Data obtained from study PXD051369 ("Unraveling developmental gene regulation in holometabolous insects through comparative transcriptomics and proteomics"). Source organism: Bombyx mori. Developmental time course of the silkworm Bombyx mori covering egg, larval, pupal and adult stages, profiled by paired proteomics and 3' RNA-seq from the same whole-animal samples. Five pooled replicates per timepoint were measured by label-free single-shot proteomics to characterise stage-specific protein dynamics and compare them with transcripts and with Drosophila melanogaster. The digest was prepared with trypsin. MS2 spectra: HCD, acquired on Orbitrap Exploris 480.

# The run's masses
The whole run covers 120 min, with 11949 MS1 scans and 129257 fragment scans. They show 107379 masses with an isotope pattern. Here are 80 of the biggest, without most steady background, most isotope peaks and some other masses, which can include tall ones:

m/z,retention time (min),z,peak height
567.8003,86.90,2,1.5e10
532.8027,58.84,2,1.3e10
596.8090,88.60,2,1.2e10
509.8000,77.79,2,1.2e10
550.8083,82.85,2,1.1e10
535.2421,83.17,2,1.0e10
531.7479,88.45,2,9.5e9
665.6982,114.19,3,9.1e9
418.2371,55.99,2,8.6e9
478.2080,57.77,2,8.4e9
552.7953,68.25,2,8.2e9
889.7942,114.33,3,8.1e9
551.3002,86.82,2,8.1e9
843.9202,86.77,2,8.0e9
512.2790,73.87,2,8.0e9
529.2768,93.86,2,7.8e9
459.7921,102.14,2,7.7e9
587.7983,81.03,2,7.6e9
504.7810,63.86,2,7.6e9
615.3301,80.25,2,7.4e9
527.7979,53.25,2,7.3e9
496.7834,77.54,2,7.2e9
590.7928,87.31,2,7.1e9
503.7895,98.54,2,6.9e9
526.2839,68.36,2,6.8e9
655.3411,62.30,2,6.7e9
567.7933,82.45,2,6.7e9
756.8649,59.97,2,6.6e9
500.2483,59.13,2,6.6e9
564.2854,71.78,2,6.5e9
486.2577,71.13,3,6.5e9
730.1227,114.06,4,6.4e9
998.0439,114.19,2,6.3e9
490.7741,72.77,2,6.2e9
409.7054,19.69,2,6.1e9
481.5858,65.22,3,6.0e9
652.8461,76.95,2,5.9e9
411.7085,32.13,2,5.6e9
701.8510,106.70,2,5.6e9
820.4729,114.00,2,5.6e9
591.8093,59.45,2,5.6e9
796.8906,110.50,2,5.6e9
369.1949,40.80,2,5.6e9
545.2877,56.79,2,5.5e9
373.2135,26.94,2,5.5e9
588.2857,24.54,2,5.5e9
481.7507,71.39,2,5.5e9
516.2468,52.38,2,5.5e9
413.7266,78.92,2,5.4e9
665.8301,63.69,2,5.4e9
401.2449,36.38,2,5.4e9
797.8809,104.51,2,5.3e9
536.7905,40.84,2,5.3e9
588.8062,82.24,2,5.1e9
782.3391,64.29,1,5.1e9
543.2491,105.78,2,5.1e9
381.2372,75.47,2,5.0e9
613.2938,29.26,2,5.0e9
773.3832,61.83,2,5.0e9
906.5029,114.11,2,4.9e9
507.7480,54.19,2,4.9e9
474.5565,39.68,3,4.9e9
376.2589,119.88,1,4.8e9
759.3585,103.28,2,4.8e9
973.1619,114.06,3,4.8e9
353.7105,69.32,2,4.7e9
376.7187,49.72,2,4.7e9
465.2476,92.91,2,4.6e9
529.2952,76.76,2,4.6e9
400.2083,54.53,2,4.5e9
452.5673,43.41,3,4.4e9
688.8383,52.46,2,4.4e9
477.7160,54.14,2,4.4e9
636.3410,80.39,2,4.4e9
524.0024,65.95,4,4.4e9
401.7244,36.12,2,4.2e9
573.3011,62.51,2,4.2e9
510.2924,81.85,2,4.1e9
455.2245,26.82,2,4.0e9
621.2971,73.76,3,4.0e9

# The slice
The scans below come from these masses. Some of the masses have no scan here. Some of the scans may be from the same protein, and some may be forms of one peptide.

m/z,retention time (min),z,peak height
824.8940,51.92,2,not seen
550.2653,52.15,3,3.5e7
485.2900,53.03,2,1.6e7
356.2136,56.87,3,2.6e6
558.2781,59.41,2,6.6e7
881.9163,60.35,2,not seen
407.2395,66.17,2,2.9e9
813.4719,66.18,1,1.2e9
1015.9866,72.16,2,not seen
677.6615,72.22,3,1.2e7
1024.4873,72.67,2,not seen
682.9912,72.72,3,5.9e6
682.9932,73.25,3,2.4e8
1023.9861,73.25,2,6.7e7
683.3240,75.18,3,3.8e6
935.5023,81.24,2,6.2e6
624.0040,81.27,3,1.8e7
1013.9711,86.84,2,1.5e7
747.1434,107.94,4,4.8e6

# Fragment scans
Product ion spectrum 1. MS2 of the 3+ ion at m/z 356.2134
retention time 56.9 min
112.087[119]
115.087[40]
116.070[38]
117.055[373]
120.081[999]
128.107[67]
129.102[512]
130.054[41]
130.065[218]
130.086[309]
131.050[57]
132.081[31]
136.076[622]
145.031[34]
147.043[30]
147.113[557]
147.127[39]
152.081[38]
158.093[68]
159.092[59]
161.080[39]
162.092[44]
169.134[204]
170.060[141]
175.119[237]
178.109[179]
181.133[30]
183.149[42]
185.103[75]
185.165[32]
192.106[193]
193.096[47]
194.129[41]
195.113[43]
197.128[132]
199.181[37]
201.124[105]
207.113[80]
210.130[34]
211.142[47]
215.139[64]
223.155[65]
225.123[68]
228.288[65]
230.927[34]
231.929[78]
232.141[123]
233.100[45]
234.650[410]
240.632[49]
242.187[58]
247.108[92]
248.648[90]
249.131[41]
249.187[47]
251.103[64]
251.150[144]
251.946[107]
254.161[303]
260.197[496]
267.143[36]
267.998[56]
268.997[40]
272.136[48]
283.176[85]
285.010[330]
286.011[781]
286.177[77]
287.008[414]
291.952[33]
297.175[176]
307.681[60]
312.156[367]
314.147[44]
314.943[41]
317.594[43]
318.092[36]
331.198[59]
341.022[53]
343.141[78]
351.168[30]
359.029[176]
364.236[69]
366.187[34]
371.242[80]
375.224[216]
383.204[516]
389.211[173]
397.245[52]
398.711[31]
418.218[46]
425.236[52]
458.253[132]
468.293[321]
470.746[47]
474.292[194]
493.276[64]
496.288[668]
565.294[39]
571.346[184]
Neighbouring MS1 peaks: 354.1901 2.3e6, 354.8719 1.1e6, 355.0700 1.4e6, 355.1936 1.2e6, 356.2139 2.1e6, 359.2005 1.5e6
Suggested sequence: PRELPVDLK
Posterior probability: 99%
Protein: Vitellogenin (VG, Q27309)
Peak annotations:
112.087: imm R-NH3
129.102: y1-H2O
130.086: y1-NH3
147.113: y1
192.106: b3++
242.187: y2-H2O
248.648: b4++
254.161: b2
260.197: y2
286.177: y5++
297.175: b5++
312.156: int(PVD)
375.224: y3
383.204: b3
468.293: a4
474.292: y4
496.288: b4
571.346: y5

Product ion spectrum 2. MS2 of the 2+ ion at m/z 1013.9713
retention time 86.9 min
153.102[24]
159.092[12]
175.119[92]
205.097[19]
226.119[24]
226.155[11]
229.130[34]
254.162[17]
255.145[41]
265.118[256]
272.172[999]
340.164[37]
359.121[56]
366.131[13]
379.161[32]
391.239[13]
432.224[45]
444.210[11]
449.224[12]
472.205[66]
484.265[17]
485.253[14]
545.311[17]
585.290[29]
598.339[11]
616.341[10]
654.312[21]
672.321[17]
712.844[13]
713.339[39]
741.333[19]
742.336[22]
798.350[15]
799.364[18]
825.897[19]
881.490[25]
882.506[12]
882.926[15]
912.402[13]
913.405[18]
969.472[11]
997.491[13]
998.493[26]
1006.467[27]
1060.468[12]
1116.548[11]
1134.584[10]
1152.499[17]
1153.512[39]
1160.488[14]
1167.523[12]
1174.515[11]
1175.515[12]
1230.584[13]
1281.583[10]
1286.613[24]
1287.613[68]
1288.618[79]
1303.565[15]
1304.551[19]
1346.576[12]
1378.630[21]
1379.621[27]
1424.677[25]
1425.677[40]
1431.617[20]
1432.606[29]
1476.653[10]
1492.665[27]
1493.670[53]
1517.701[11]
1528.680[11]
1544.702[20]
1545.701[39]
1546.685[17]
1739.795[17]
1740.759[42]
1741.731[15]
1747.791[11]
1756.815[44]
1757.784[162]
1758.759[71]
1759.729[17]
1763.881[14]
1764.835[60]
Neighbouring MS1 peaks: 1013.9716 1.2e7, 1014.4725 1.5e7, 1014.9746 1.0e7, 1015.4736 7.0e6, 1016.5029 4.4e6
Suggested sequence: LENPQHGNFNEQLPDPR with a sodium ion in place of a proton (+21.982 Da) (unlocalised)
Posterior probability: 40%
Protein: Vitellogenin (VG, Q27309), if the peptide is right
Peak annotations:
175.119: y1
226.119: int(PQ)
254.162: y2-H2O
255.145: y2-NH3
265.118: b2
272.172: y2
340.164: int(NPQ)
379.161: b3
713.339: a6
741.333: b6
798.350: b7
912.402: b8
1286.613: y11

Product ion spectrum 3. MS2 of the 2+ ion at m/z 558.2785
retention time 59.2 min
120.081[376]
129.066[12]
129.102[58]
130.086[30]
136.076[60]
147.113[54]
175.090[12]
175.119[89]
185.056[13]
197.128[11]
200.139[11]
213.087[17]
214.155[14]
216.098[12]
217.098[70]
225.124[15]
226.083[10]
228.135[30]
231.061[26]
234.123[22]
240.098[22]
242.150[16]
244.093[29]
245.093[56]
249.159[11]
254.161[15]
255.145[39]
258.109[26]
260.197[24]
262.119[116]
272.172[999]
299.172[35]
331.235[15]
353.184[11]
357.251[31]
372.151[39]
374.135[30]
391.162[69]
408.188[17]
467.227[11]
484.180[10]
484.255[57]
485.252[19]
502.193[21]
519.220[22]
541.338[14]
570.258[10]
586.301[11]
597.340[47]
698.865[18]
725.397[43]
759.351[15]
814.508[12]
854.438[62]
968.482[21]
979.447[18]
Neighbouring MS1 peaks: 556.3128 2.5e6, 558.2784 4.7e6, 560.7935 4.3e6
Suggested sequence: FNEQLPDPR
Posterior probability: 99%
Protein: Vitellogenin (VG, Q27309)
Peak annotations:
120.081: imm F
175.119: y1
213.087: int(PD)
214.155: int(QL-CO)
216.098: int(NE-CO)
226.083: int(NE-H2O)
234.123: a2
240.098: int(EQ-H2O)
242.150: int(QL)
244.093: int(NE)
245.093: b2-NH3
254.161: y2-H2O
255.145: y2-NH3
258.109: int(EQ)
262.119: b2
272.172: y2
299.172: y5++
372.151: int(NEQ)
374.135: b3-NH3
391.162: b3
467.227: y4-NH3
484.255: y4
502.193: b4-NH3
519.220: b4
597.340: y5
725.397: y6
854.438: y7
968.482: y8

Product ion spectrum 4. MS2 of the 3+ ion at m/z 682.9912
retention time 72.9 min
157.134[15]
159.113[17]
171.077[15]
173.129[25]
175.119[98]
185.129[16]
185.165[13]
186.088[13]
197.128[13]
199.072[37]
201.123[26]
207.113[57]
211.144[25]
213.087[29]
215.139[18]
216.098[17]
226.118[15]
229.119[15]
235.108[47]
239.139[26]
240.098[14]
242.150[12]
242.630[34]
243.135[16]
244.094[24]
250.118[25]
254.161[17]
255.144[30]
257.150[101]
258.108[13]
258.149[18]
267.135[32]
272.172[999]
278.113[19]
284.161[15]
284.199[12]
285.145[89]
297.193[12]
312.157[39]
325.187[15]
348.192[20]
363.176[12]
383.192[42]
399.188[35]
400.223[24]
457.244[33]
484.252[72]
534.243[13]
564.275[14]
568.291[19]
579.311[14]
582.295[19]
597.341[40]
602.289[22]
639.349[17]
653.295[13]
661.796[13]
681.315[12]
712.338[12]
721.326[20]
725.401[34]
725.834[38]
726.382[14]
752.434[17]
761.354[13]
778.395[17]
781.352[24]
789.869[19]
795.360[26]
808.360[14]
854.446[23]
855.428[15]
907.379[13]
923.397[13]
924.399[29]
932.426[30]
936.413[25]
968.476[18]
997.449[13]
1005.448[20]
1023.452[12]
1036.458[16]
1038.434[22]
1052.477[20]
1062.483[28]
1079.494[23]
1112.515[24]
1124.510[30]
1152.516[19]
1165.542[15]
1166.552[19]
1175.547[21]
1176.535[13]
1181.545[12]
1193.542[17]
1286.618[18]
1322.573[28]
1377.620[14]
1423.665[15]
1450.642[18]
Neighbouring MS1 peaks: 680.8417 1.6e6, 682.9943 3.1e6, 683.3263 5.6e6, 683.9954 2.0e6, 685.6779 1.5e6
Against scan 3, the neutral mass is about 931.41 Da heavier. Shared peaks include that scan's y1, y2, y4, y5, y6, y7 and y8. Moved by the same mass: scan 3's b2 to 1193.542 (b10 here), b3 to 1322.573 (b11 here), b4 to 1450.642 (b12 here).
Suggested sequence: [+42.0106]-LENPQHGNFNEQLPDPR
Posterior probability: 85%
Protein: Vitellogenin (VG, Q27309)
Peak annotations:
175.119: y1
211.144: int(LP)
213.087: int(PD)
216.098: int(EN-CO)
226.118: int(PQ)
240.098: int(EQ-H2O)
242.150: int(QL)
242.630: y4++
244.094: int(EN)
254.161: y2-H2O
255.144: y2-NH3
257.150: a2
258.108: int(EQ)
267.135: b2-H2O
272.172: y2
285.145: b2
363.176: int(PQH)
399.188: b3
484.252: y4
534.243: int(PQHGN)
597.341: y5
661.796: b11++
681.315: int(PQHGNF)
712.338: y12++
725.401: y6
725.834: b12++
761.354: b6
854.446: y7
932.426: b8
968.476: y8
1062.483: b9-NH3
1079.494: b9
1165.542: a10
1166.552: a10 iso1
1193.542: b10
1286.618: y11
1322.573: b11
1423.665: y12
1450.642: b12

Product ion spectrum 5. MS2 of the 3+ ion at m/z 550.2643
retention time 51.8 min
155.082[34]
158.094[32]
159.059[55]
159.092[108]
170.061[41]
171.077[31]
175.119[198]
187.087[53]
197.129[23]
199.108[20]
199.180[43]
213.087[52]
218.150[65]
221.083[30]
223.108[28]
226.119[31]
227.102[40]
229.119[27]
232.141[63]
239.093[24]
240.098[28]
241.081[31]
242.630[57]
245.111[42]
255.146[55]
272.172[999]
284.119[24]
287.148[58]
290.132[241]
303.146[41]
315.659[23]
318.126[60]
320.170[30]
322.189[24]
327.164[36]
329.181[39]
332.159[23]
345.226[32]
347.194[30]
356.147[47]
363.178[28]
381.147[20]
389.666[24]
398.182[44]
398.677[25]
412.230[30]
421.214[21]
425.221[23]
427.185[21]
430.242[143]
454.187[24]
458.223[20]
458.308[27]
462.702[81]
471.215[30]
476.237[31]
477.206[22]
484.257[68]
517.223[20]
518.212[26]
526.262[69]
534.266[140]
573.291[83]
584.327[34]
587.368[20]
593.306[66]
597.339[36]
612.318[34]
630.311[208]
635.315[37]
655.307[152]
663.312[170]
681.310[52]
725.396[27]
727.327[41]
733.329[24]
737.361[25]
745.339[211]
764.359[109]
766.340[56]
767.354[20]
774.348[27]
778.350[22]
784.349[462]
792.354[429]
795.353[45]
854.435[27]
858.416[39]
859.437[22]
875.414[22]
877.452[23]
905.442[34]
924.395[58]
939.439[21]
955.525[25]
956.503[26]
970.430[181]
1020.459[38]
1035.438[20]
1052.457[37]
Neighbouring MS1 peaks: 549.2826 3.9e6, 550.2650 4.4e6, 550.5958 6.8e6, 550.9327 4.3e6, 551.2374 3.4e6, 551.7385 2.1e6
Compared with scan 3, this peptide measures about 533.23 Da heavier. Shared peaks include that scan's y1, y2, y4, y5, y6 and y7. Moved by the same mass: scan 3's b2 to 795.353 (b7 here), b3 to 924.395 (b8 here), b4 to 1052.457 (b9 here).
Suggested sequence: PQHGNFNEQLPDPR
Posterior probability: 99%
Protein: Vitellogenin (VG, Q27309)
Peak annotations:
158.094: y1-NH3
175.119: y1
226.119: b2
242.630: y4++
255.146: y2-NH3
272.172: y2
363.178: b3
389.666: b7-NH3++
398.182: b7++
454.187: b8-NH3++
462.702: b8++
484.257: y4
597.339: y5
681.310: b6
725.396: y6
795.353: b7
854.435: y7
924.395: b8
1035.438: b9-NH3
1052.457: b9

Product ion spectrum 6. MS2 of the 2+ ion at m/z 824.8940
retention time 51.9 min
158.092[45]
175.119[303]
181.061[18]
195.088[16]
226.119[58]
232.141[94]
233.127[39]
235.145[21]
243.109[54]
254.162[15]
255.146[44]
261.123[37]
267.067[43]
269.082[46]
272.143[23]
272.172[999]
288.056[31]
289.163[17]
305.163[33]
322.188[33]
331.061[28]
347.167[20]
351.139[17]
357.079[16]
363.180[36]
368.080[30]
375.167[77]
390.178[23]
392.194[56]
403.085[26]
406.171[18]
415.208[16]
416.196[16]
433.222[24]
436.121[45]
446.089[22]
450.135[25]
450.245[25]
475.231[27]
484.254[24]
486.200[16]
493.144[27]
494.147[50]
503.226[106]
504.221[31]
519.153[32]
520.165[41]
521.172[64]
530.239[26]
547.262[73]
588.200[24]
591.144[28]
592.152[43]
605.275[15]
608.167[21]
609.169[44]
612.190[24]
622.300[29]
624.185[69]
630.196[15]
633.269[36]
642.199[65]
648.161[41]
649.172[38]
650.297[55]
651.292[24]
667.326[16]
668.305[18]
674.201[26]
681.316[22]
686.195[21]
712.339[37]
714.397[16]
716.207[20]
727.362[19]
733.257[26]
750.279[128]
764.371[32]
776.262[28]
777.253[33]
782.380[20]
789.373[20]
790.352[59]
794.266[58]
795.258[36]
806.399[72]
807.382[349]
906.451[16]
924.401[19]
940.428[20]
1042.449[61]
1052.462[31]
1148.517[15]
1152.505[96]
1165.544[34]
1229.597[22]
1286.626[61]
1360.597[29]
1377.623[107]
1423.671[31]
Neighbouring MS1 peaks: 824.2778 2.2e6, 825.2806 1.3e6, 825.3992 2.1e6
The same neutral mass as scan 5, in a different charge state and at about the same time. The peaks in common include that scan's b2, b3, b6, b8, b9, y1, y2 and y4.
Suggested sequence: PQHGNFNEQLPDPR
Posterior probability: 99%
Protein: Vitellogenin (VG, Q27309)
Peak annotations:
158.092: y1-NH3
175.119: y1
226.119: b2
254.162: y2-H2O
255.146: y2-NH3
272.172: y2
363.180: b3
484.254: y4
681.316: b6
712.339: y12++
924.401: b8
1052.462: b9
1148.517: b10-NH3
1165.544: b10
1229.597: y10
1286.626: y11
1360.597: b12-NH3
1377.623: b12
1423.671: y12

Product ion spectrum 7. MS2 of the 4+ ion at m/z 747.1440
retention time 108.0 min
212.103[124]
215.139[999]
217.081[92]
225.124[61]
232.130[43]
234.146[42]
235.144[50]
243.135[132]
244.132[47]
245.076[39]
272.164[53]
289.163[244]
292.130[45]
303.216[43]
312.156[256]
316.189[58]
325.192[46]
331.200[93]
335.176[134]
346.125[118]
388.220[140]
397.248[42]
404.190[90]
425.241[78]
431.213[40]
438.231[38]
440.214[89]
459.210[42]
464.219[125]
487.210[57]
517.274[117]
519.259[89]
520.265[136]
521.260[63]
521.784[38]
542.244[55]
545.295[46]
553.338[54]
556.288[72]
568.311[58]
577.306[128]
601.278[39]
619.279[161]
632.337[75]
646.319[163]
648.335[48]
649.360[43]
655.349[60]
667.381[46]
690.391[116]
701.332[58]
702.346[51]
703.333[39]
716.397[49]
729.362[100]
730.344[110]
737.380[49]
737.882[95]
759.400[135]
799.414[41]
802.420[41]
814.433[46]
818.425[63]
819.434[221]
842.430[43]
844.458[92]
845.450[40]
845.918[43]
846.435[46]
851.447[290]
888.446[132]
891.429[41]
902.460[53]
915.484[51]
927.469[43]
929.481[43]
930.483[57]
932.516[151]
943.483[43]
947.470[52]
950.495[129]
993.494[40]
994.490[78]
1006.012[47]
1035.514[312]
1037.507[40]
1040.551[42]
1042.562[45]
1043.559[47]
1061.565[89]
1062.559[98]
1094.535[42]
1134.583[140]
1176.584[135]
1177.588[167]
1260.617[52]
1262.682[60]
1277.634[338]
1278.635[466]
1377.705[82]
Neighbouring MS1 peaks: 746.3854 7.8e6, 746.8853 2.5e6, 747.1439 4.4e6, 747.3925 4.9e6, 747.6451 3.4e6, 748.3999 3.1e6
Suggested sequence: ELPVDLKYQPTPNIDKVFEIEIDGGR
Posterior probability: 99%
Protein: Vitellogenin (VG, Q27309)
Peak annotations:
215.139: a2
225.124: b2-H2O
243.135: b2
289.163: y3
312.156: int(PVD)
404.190: y4
425.241: int(LPVD)
440.214: int(PNID)
517.274: y5
553.338: int(PVDLK)
568.311: int(PNIDK)
646.319: y6
649.360: b6-H2O
667.381: int(PNIDKV)
716.397: int(PVDLKY)
737.380: y13-NH3++
759.400: y7
851.447: y15++
888.446: y8
950.495: y17++
1006.012: y18-NH3++
1035.514: y9
1134.583: y10
1262.682: y11
1377.705: y12

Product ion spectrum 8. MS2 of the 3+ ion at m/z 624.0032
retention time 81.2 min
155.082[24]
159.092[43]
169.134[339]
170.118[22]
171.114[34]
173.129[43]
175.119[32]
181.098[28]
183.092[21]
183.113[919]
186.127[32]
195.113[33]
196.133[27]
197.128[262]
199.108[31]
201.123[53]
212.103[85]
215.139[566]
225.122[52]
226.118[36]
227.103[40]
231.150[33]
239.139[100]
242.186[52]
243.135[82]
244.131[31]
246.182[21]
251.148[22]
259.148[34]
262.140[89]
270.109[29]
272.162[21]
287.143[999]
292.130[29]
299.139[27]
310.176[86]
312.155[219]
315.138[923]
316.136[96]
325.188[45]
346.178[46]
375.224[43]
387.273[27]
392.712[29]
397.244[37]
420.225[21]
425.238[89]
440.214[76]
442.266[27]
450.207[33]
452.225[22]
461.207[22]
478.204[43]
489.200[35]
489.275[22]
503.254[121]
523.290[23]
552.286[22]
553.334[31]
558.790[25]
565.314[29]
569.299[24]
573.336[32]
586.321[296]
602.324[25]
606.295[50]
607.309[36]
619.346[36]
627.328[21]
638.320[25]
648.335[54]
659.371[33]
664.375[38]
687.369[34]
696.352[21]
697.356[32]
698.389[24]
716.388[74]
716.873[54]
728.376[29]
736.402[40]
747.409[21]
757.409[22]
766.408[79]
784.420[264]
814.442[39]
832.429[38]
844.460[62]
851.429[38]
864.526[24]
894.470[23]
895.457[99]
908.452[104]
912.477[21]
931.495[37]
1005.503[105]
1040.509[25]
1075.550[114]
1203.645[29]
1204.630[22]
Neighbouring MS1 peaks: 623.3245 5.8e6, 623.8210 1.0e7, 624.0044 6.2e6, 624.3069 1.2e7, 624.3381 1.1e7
Against scan 7, this peptide measures about 1115.56 Da lighter. Shared peaks include that scan's b2. Moved by the same mass, divided by the ion's charge: that scan's y12 to 262.140 (y2 here), y17++ to 392.712 (y7++ here).
Suggested sequence: ELPVDLKYQPTPNIDK
Posterior probability: 99%
Protein: Vitellogenin (VG, Q27309)
Peak annotations:
215.139: a2
225.122: b2-H2O
243.135: b2
244.131: y2-H2O
262.140: y2
312.155: int(PVD)
325.188: int(PNI)
375.224: y3
392.712: y7++
420.225: int(KYQ)
425.238: int(LPVD)
440.214: int(PNID)
489.275: y4
523.290: int(PTPNI)
553.334: int(PVDLK)
569.299: y5-NH3
586.321: y5
602.324: y10++
638.320: int(PTPNID)
687.369: y6
716.388: y12++
757.409: y13-NH3++
766.408: y7-H2O
784.420: y7
814.442: y14++
894.470: y8-H2O
895.457: y8-NH3
912.477: y8
1075.550: y9
1203.645: y10

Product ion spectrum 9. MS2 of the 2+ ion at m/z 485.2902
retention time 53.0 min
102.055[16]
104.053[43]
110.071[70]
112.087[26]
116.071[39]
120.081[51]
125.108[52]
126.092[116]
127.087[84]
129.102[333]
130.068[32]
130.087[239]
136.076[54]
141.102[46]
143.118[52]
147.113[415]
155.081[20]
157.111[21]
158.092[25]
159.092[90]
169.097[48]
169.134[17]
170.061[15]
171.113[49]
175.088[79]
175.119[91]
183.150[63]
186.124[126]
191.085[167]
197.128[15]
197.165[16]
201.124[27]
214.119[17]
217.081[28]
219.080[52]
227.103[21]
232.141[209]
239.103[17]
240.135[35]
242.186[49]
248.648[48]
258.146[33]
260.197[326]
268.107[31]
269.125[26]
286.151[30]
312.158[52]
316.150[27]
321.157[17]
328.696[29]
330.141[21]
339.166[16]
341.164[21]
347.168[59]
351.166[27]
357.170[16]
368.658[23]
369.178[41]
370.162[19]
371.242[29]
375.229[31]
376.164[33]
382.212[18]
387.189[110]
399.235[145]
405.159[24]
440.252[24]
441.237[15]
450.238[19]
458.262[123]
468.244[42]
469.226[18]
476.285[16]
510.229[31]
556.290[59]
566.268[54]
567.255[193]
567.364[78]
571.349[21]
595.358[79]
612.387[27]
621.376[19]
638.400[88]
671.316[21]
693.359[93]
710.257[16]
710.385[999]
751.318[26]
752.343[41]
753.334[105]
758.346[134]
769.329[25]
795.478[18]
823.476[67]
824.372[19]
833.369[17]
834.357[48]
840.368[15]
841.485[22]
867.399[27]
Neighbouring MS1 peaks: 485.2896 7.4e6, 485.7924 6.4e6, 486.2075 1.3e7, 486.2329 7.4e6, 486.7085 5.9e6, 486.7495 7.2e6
Compared with scan 1, this peptide measures about 97.05 Da lighter. Recurring here: that scan's y1, y2, y3 and y5. Moved by the same mass, divided by the ion's charge: that scan's b3 to 286.151 (b2 here), b4 to 399.235 (b3 here), b5++ to 248.648 (b4++ here).
Suggested sequence: RELPVDLK
Posterior probability: 99%
Protein: Vitellogenin (VG, Q27309)
Peak annotations:
102.055: imm E
112.087: imm R-NH3
129.102: y1-H2O
130.087: y1-NH3
147.113: y1
240.135: b4-NH3++
242.186: y2-H2O
248.648: b4++
260.197: y2
269.125: b2-NH3
286.151: b2
312.158: int(PVD)
371.242: a3
375.229: y3
382.212: b3-NH3
399.235: b3
476.285: p-H2O++
567.364: a5
571.349: y5
595.358: b5
693.359: b6-NH3
710.385: b6
795.478: a7
823.476: b7

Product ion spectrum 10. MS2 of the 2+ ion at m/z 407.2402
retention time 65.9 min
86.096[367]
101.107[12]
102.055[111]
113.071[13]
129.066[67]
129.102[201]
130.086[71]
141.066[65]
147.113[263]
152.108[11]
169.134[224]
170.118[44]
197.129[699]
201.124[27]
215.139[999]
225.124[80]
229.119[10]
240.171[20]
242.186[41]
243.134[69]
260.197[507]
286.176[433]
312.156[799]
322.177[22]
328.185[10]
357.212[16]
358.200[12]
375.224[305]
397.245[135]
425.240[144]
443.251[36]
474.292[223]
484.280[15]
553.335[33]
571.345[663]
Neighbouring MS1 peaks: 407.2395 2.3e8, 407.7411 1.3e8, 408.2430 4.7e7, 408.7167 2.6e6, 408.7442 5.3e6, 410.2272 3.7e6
Against scan 9, the neutral mass is about 156.10 Da lighter. Shared peaks include that scan's y1, y2, y3 and y5. Moved by the same mass: scan 9's b3 to 243.134 (b2 here).
Suggested sequence: ELPVDLK
Posterior probability: 90%
Protein: Vitellogenin (VG, Q27309)
Peak annotations:
86.096: imm L/I
101.107: imm K
102.055: a1
129.102: y1-H2O
130.086: y1-NH3
147.113: y1
169.134: int(PV-CO)
197.129: int(PV)
201.124: int(DL-CO)
215.139: a2
225.124: b2-H2O
229.119: int(DL)
242.186: y2-H2O
243.134: b2
260.197: y2
286.176: y5++
312.156: int(PVD)
322.177: b3-H2O
328.185: int(VDL)
357.212: y3-H2O
358.200: y3-NH3
375.224: y3
425.240: int(LPVD)
474.292: y4
553.335: y5-H2O
571.345: y5

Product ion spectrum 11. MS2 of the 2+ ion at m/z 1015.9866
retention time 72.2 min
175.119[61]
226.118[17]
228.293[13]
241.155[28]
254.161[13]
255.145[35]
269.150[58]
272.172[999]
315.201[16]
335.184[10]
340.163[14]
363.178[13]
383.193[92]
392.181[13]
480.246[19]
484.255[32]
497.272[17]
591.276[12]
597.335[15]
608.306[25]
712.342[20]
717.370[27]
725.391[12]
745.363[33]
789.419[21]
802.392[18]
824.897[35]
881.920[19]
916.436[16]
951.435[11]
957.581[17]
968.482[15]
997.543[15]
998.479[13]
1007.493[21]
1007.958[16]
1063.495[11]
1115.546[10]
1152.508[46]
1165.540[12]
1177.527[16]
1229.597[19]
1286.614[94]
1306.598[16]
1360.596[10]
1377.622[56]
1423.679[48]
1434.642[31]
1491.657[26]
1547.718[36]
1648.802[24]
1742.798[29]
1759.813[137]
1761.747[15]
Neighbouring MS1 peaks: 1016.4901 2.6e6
Compared with scan 4, this peptide measures about 15.99 Da lighter. Shared peaks include scan 4's y2, y4, y5, y6, y8, y11, y12 and y12++. Moved by the same mass: that scan's b2 to 269.150, b3 to 383.193, b6 to 745.363, b8 to 916.436, b9 to 1063.495.
Suggested sequence: [+26.0157]-LENPQHGNFNEQLPDPR
Posterior probability: 85%
Protein: Vitellogenin (VG, Q27309)
Peak annotations:
175.119: y1
226.118: int(PQ)
241.155: a2
254.161: y2-H2O
255.145: y2-NH3
269.150: b2
272.172: y2
340.163: int(NPQ)
363.178: int(PQH)
383.193: b3
480.246: b4
484.255: y4
591.276: b5-NH3
597.335: y5
608.306: b5
712.342: y12++
717.370: a6
725.391: y6
745.363: b6
802.392: b7
824.897: y14++
881.920: y15++
916.436: b8
968.482: y8
1007.493: p-NH3++
1063.495: b9
1115.546: y9
1177.527: b10
1229.597: y10
1286.614: y11
1306.598: b11
1423.679: y12
1434.642: b12
1547.718: b13
1648.802: y14
1742.798: b15-NH3
1759.813: b15

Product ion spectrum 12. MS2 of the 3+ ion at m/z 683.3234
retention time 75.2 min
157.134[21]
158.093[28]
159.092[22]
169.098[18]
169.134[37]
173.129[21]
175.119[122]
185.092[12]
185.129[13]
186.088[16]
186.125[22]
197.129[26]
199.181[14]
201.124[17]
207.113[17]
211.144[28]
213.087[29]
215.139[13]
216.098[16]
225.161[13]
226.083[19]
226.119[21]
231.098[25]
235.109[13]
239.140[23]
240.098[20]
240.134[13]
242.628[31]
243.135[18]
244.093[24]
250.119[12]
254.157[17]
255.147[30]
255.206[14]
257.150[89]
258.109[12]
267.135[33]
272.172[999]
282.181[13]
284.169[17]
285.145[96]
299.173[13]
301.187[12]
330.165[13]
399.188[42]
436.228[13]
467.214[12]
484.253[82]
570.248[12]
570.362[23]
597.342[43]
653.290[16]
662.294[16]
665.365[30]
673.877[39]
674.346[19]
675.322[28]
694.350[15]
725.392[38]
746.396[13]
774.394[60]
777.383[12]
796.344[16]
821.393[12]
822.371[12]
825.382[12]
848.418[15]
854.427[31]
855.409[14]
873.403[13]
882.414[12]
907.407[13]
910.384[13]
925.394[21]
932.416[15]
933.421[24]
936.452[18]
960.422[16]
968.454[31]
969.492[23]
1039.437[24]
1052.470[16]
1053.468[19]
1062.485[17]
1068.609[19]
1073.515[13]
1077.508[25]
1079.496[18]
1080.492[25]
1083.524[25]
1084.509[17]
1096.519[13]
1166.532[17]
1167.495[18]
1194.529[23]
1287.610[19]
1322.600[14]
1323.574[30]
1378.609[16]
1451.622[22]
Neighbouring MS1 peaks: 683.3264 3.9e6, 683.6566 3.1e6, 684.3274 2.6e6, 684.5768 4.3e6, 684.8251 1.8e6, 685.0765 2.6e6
Suggested sequence: [+43.0058]-LENPQHGNFNEQLPDPR
Posterior probability: 45%
Protein: Vitellogenin (VG, Q27309), if the peptide is right
Peak annotations:
158.093: y1-NH3
175.119: y1
185.092: int(PD-CO)
211.144: int(LP)
213.087: int(PD)
216.098: int(EN-CO)
226.083: int(EN-H2O)
226.119: int(PQ)
240.098: int(EQ-H2O)
242.628: y4++
244.093: int(EN)
255.147: y2-NH3
258.109: int(EQ)
272.172: y2
299.173: y5++
467.214: b8++
484.253: y4
597.342: y5
653.290: b11-H2O++
662.294: b11++
725.392: y6
873.403: y15-NH3++
933.421: b8
1062.485: b9-H2O
1080.492: b9
1166.532: a10
1194.529: b10
1323.574: b11
1451.622: b12

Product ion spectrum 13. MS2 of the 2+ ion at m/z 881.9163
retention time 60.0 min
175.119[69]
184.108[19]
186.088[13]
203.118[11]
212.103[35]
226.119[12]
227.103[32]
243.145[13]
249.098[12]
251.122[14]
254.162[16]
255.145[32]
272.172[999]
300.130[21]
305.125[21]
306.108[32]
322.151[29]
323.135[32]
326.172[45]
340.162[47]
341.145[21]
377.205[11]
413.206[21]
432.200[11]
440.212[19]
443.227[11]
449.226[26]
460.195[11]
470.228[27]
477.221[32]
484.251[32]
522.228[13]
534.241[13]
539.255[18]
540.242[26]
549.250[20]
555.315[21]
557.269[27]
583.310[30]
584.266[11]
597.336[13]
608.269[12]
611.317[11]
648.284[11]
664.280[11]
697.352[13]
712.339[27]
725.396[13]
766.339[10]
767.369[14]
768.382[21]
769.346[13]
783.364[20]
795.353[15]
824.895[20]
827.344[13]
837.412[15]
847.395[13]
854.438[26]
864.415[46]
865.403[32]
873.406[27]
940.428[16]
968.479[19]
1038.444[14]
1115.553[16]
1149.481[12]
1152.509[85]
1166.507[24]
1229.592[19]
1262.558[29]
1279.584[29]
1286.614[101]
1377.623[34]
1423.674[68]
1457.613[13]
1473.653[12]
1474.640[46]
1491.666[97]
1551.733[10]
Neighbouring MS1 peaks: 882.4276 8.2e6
Relative to scan 6, the neutral mass is about 114.04 Da heavier. Recurring here: that scan's y1, y2, y4, y10, y11, y12 and y12++. Moved by the same mass: that scan's b2 to 340.162 (b3 here), b3 to 477.221 (b4 here), b6 to 795.353 (b7 here), b8 to 1038.444 (b9 here), b9 to 1166.507 (b10 here).
Suggested sequence: NPQHGNFNEQLPDPR
Posterior probability: 99%
Protein: Vitellogenin (VG, Q27309)
Peak annotations:
175.119: y1
184.108: a2
212.103: b2
226.119: int(PQ)
254.162: y2-H2O
255.145: y2-NH3
272.172: y2
322.151: b3-H2O
323.135: b3-NH3
326.172: int(LPD)
340.162: b3
449.226: a4
460.195: b4-NH3
477.221: b4
484.251: y4
534.241: b5
597.336: y5
648.284: b6
712.339: y12++
725.396: y6
767.369: y13-H2O++
795.353: b7
824.895: y14++
837.412: y7-NH3
854.438: y7
873.406: p-NH3++
968.479: y8
1038.444: b9
1115.553: y9
1149.481: b10-NH3
1166.507: b10
1229.592: y10
1262.558: b11-NH3
1279.584: b11
1286.614: y11
1423.674: y12
1473.653: b13-H2O
1474.640: b13-NH3
1491.666: b13
1551.733: y13

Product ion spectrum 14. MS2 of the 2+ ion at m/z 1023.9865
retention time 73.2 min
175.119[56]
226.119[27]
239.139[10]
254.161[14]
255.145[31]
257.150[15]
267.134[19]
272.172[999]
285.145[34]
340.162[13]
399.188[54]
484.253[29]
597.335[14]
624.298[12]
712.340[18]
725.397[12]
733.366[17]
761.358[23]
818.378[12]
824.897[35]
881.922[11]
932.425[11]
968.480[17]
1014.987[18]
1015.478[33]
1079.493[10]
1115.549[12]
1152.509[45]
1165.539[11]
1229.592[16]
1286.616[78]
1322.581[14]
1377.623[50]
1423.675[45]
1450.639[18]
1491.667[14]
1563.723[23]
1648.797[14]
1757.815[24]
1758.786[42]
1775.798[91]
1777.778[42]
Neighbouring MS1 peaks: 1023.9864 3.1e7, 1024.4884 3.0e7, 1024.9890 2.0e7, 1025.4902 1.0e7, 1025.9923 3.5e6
The same neutral mass as scan 4, in a different charge state and at about the same time. Shared peaks include scan 4's y2, y4, y5, y6, y8, y11, y12 and y12++.
Suggested sequence: [+42.0106]-LENPQHGNFNEQLPDPR
Posterior probability: 85%
Protein: Vitellogenin (VG, Q27309)
Peak annotations:
175.119: y1
226.119: int(PQ)
254.161: y2-H2O
255.145: y2-NH3
257.150: a2
267.134: b2-H2O
272.172: y2
285.145: b2
340.162: int(NPQ)
399.188: b3
484.253: y4
597.335: y5
624.298: b5
712.340: y12++
725.397: y6
733.366: a6
761.358: b6
818.378: b7
824.897: y14++
881.922: y15++
932.425: b8
968.480: y8
1014.987: p-H2O++
1015.478: p-NH3++
1079.493: b9
1115.549: y9
1229.592: y10
1286.616: y11
1322.581: b11
1423.675: y12
1450.639: b12
1563.723: b13
1648.797: y14
1758.786: b15-NH3
1775.798: b15

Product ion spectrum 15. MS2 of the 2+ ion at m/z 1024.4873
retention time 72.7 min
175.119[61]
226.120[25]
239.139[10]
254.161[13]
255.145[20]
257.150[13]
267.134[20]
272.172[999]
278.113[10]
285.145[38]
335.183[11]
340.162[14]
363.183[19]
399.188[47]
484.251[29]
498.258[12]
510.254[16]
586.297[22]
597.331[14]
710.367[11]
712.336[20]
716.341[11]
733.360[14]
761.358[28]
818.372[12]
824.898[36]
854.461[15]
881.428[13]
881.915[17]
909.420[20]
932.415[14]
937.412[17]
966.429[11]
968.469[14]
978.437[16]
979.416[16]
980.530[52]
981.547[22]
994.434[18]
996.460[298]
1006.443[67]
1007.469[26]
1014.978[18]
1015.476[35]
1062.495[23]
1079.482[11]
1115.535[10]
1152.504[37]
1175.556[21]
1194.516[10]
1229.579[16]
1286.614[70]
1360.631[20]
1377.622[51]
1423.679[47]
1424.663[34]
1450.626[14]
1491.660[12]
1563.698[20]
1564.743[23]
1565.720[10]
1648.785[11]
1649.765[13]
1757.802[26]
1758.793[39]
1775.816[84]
Relative to scan 14, the neutral mass is about 1.00 Da heavier. The peaks in common include scan 14's y9, y10, y11, y12, y12++, y14, y14++ and y15++. Shifted by that mass: that scan's b13 to 1564.743.
Suggested sequence: [+43.0058]-LENPQHGNFNEQLPDPR
Posterior probability: 90%
Protein: Vitellogenin (VG, Q27309)
Peak annotations:
175.119: y1
226.120: int(PQ)
254.161: y2-H2O
255.145: y2-NH3
272.172: y2
340.162: int(NPQ)
484.251: y4
597.331: y5
712.336: y12++
824.898: y14++
881.915: y15++
937.412: b16++
968.469: y8
1015.476: p-H2O++
1062.495: b9-H2O
1115.535: y9
1194.516: b10
1229.579: y10
1286.614: y11
1423.679: y12
1564.743: b13
1648.785: y14
1758.793: b15-H2O

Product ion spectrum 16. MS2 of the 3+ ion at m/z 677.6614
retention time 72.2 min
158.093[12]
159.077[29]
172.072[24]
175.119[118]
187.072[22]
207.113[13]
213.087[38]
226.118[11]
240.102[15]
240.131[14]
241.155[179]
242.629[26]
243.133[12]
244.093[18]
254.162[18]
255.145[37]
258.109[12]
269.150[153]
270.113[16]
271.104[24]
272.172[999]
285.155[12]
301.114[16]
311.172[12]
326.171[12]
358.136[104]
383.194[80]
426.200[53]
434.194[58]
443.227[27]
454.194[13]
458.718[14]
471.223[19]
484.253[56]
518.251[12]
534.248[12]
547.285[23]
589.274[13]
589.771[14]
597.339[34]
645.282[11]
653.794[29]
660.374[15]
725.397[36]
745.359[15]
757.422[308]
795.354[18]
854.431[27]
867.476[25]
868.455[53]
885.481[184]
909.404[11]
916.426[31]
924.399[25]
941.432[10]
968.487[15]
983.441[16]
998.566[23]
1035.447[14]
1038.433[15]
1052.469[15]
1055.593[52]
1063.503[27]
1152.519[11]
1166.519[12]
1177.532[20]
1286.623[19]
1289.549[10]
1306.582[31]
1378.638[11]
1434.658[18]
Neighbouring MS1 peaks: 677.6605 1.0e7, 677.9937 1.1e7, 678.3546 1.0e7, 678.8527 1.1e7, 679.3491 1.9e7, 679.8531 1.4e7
The same neutral mass as scan 11, at another charge and at about the same time. Shared peaks include scan 11's b12, y1, y2, y4, y5, y6, y8 and y11.
Suggested sequence: [+26.0157]-LENPQHGNFNEQLPDPR
Posterior probability: 85%
Protein: Vitellogenin (VG, Q27309)
Peak annotations:
158.093: y1-NH3
172.072: int(GN)
175.119: y1
213.087: int(PD)
226.118: int(PQ)
241.155: a2
242.629: y4++
244.093: int(EN)
254.162: y2-H2O
255.145: y2-NH3
258.109: int(EQ)
269.150: b2
272.172: y2
326.171: int(LPD)
383.194: b3
458.718: b8++
484.253: y4
589.274: b10++
589.771: b10++ iso1
597.339: y5
645.282: b11-NH3++
653.794: b11++
725.397: y6
745.359: b6
854.431: y7
916.426: b8
968.487: y8
1063.503: b9
1177.532: b10
1286.623: y11
1289.549: b11-NH3
1306.582: b11
1434.658: b12

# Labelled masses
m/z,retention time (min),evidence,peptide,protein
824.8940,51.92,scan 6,PQHGNFNEQLPDPR,VG
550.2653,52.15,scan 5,PQHGNFNEQLPDPR,VG
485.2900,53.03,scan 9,RELPVDLK,VG
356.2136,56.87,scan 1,PRELPVDLK,VG
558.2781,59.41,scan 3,FNEQLPDPR,VG
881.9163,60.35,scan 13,NPQHGNFNEQLPDPR,VG
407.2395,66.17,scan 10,ELPVDLK,VG
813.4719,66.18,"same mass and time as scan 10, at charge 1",ELPVDLK,VG
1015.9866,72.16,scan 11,[+26.0157]-LENPQHGNFNEQLPDPR,VG
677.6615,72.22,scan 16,[+26.0157]-LENPQHGNFNEQLPDPR,VG
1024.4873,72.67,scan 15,[+43.0058]-LENPQHGNFNEQLPDPR,VG
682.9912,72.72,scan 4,[+42.0106]-LENPQHGNFNEQLPDPR,VG
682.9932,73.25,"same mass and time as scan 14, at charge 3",[+42.0106]-LENPQHGNFNEQLPDPR,VG
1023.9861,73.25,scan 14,[+42.0106]-LENPQHGNFNEQLPDPR,VG
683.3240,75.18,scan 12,[+43.0058]-LENPQHGNFNEQLPDPR (only a guess),"VG, if the peptide is right"
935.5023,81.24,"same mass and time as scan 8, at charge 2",ELPVDLKYQPTPNIDK,VG
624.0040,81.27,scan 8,ELPVDLKYQPTPNIDK,VG
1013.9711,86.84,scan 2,LENPQHGNFNEQLPDPR + a sodium ion in place of a proton (+21.982 Da) (site open) (only a guess),"VG, if the peptide is right"
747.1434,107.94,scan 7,ELPVDLKYQPTPNIDKVFEIEIDGGR,VG

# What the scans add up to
- Scans 1, 3, 4, 5, 6, 7, 8, 9, 10, 11, 13, 14, 15 and 16: 9 peptides of Vitellogenin (VG, Q27309). These scans cover residues 80-122 of its 1782 residues. Scans 2 and 12 may belong here too.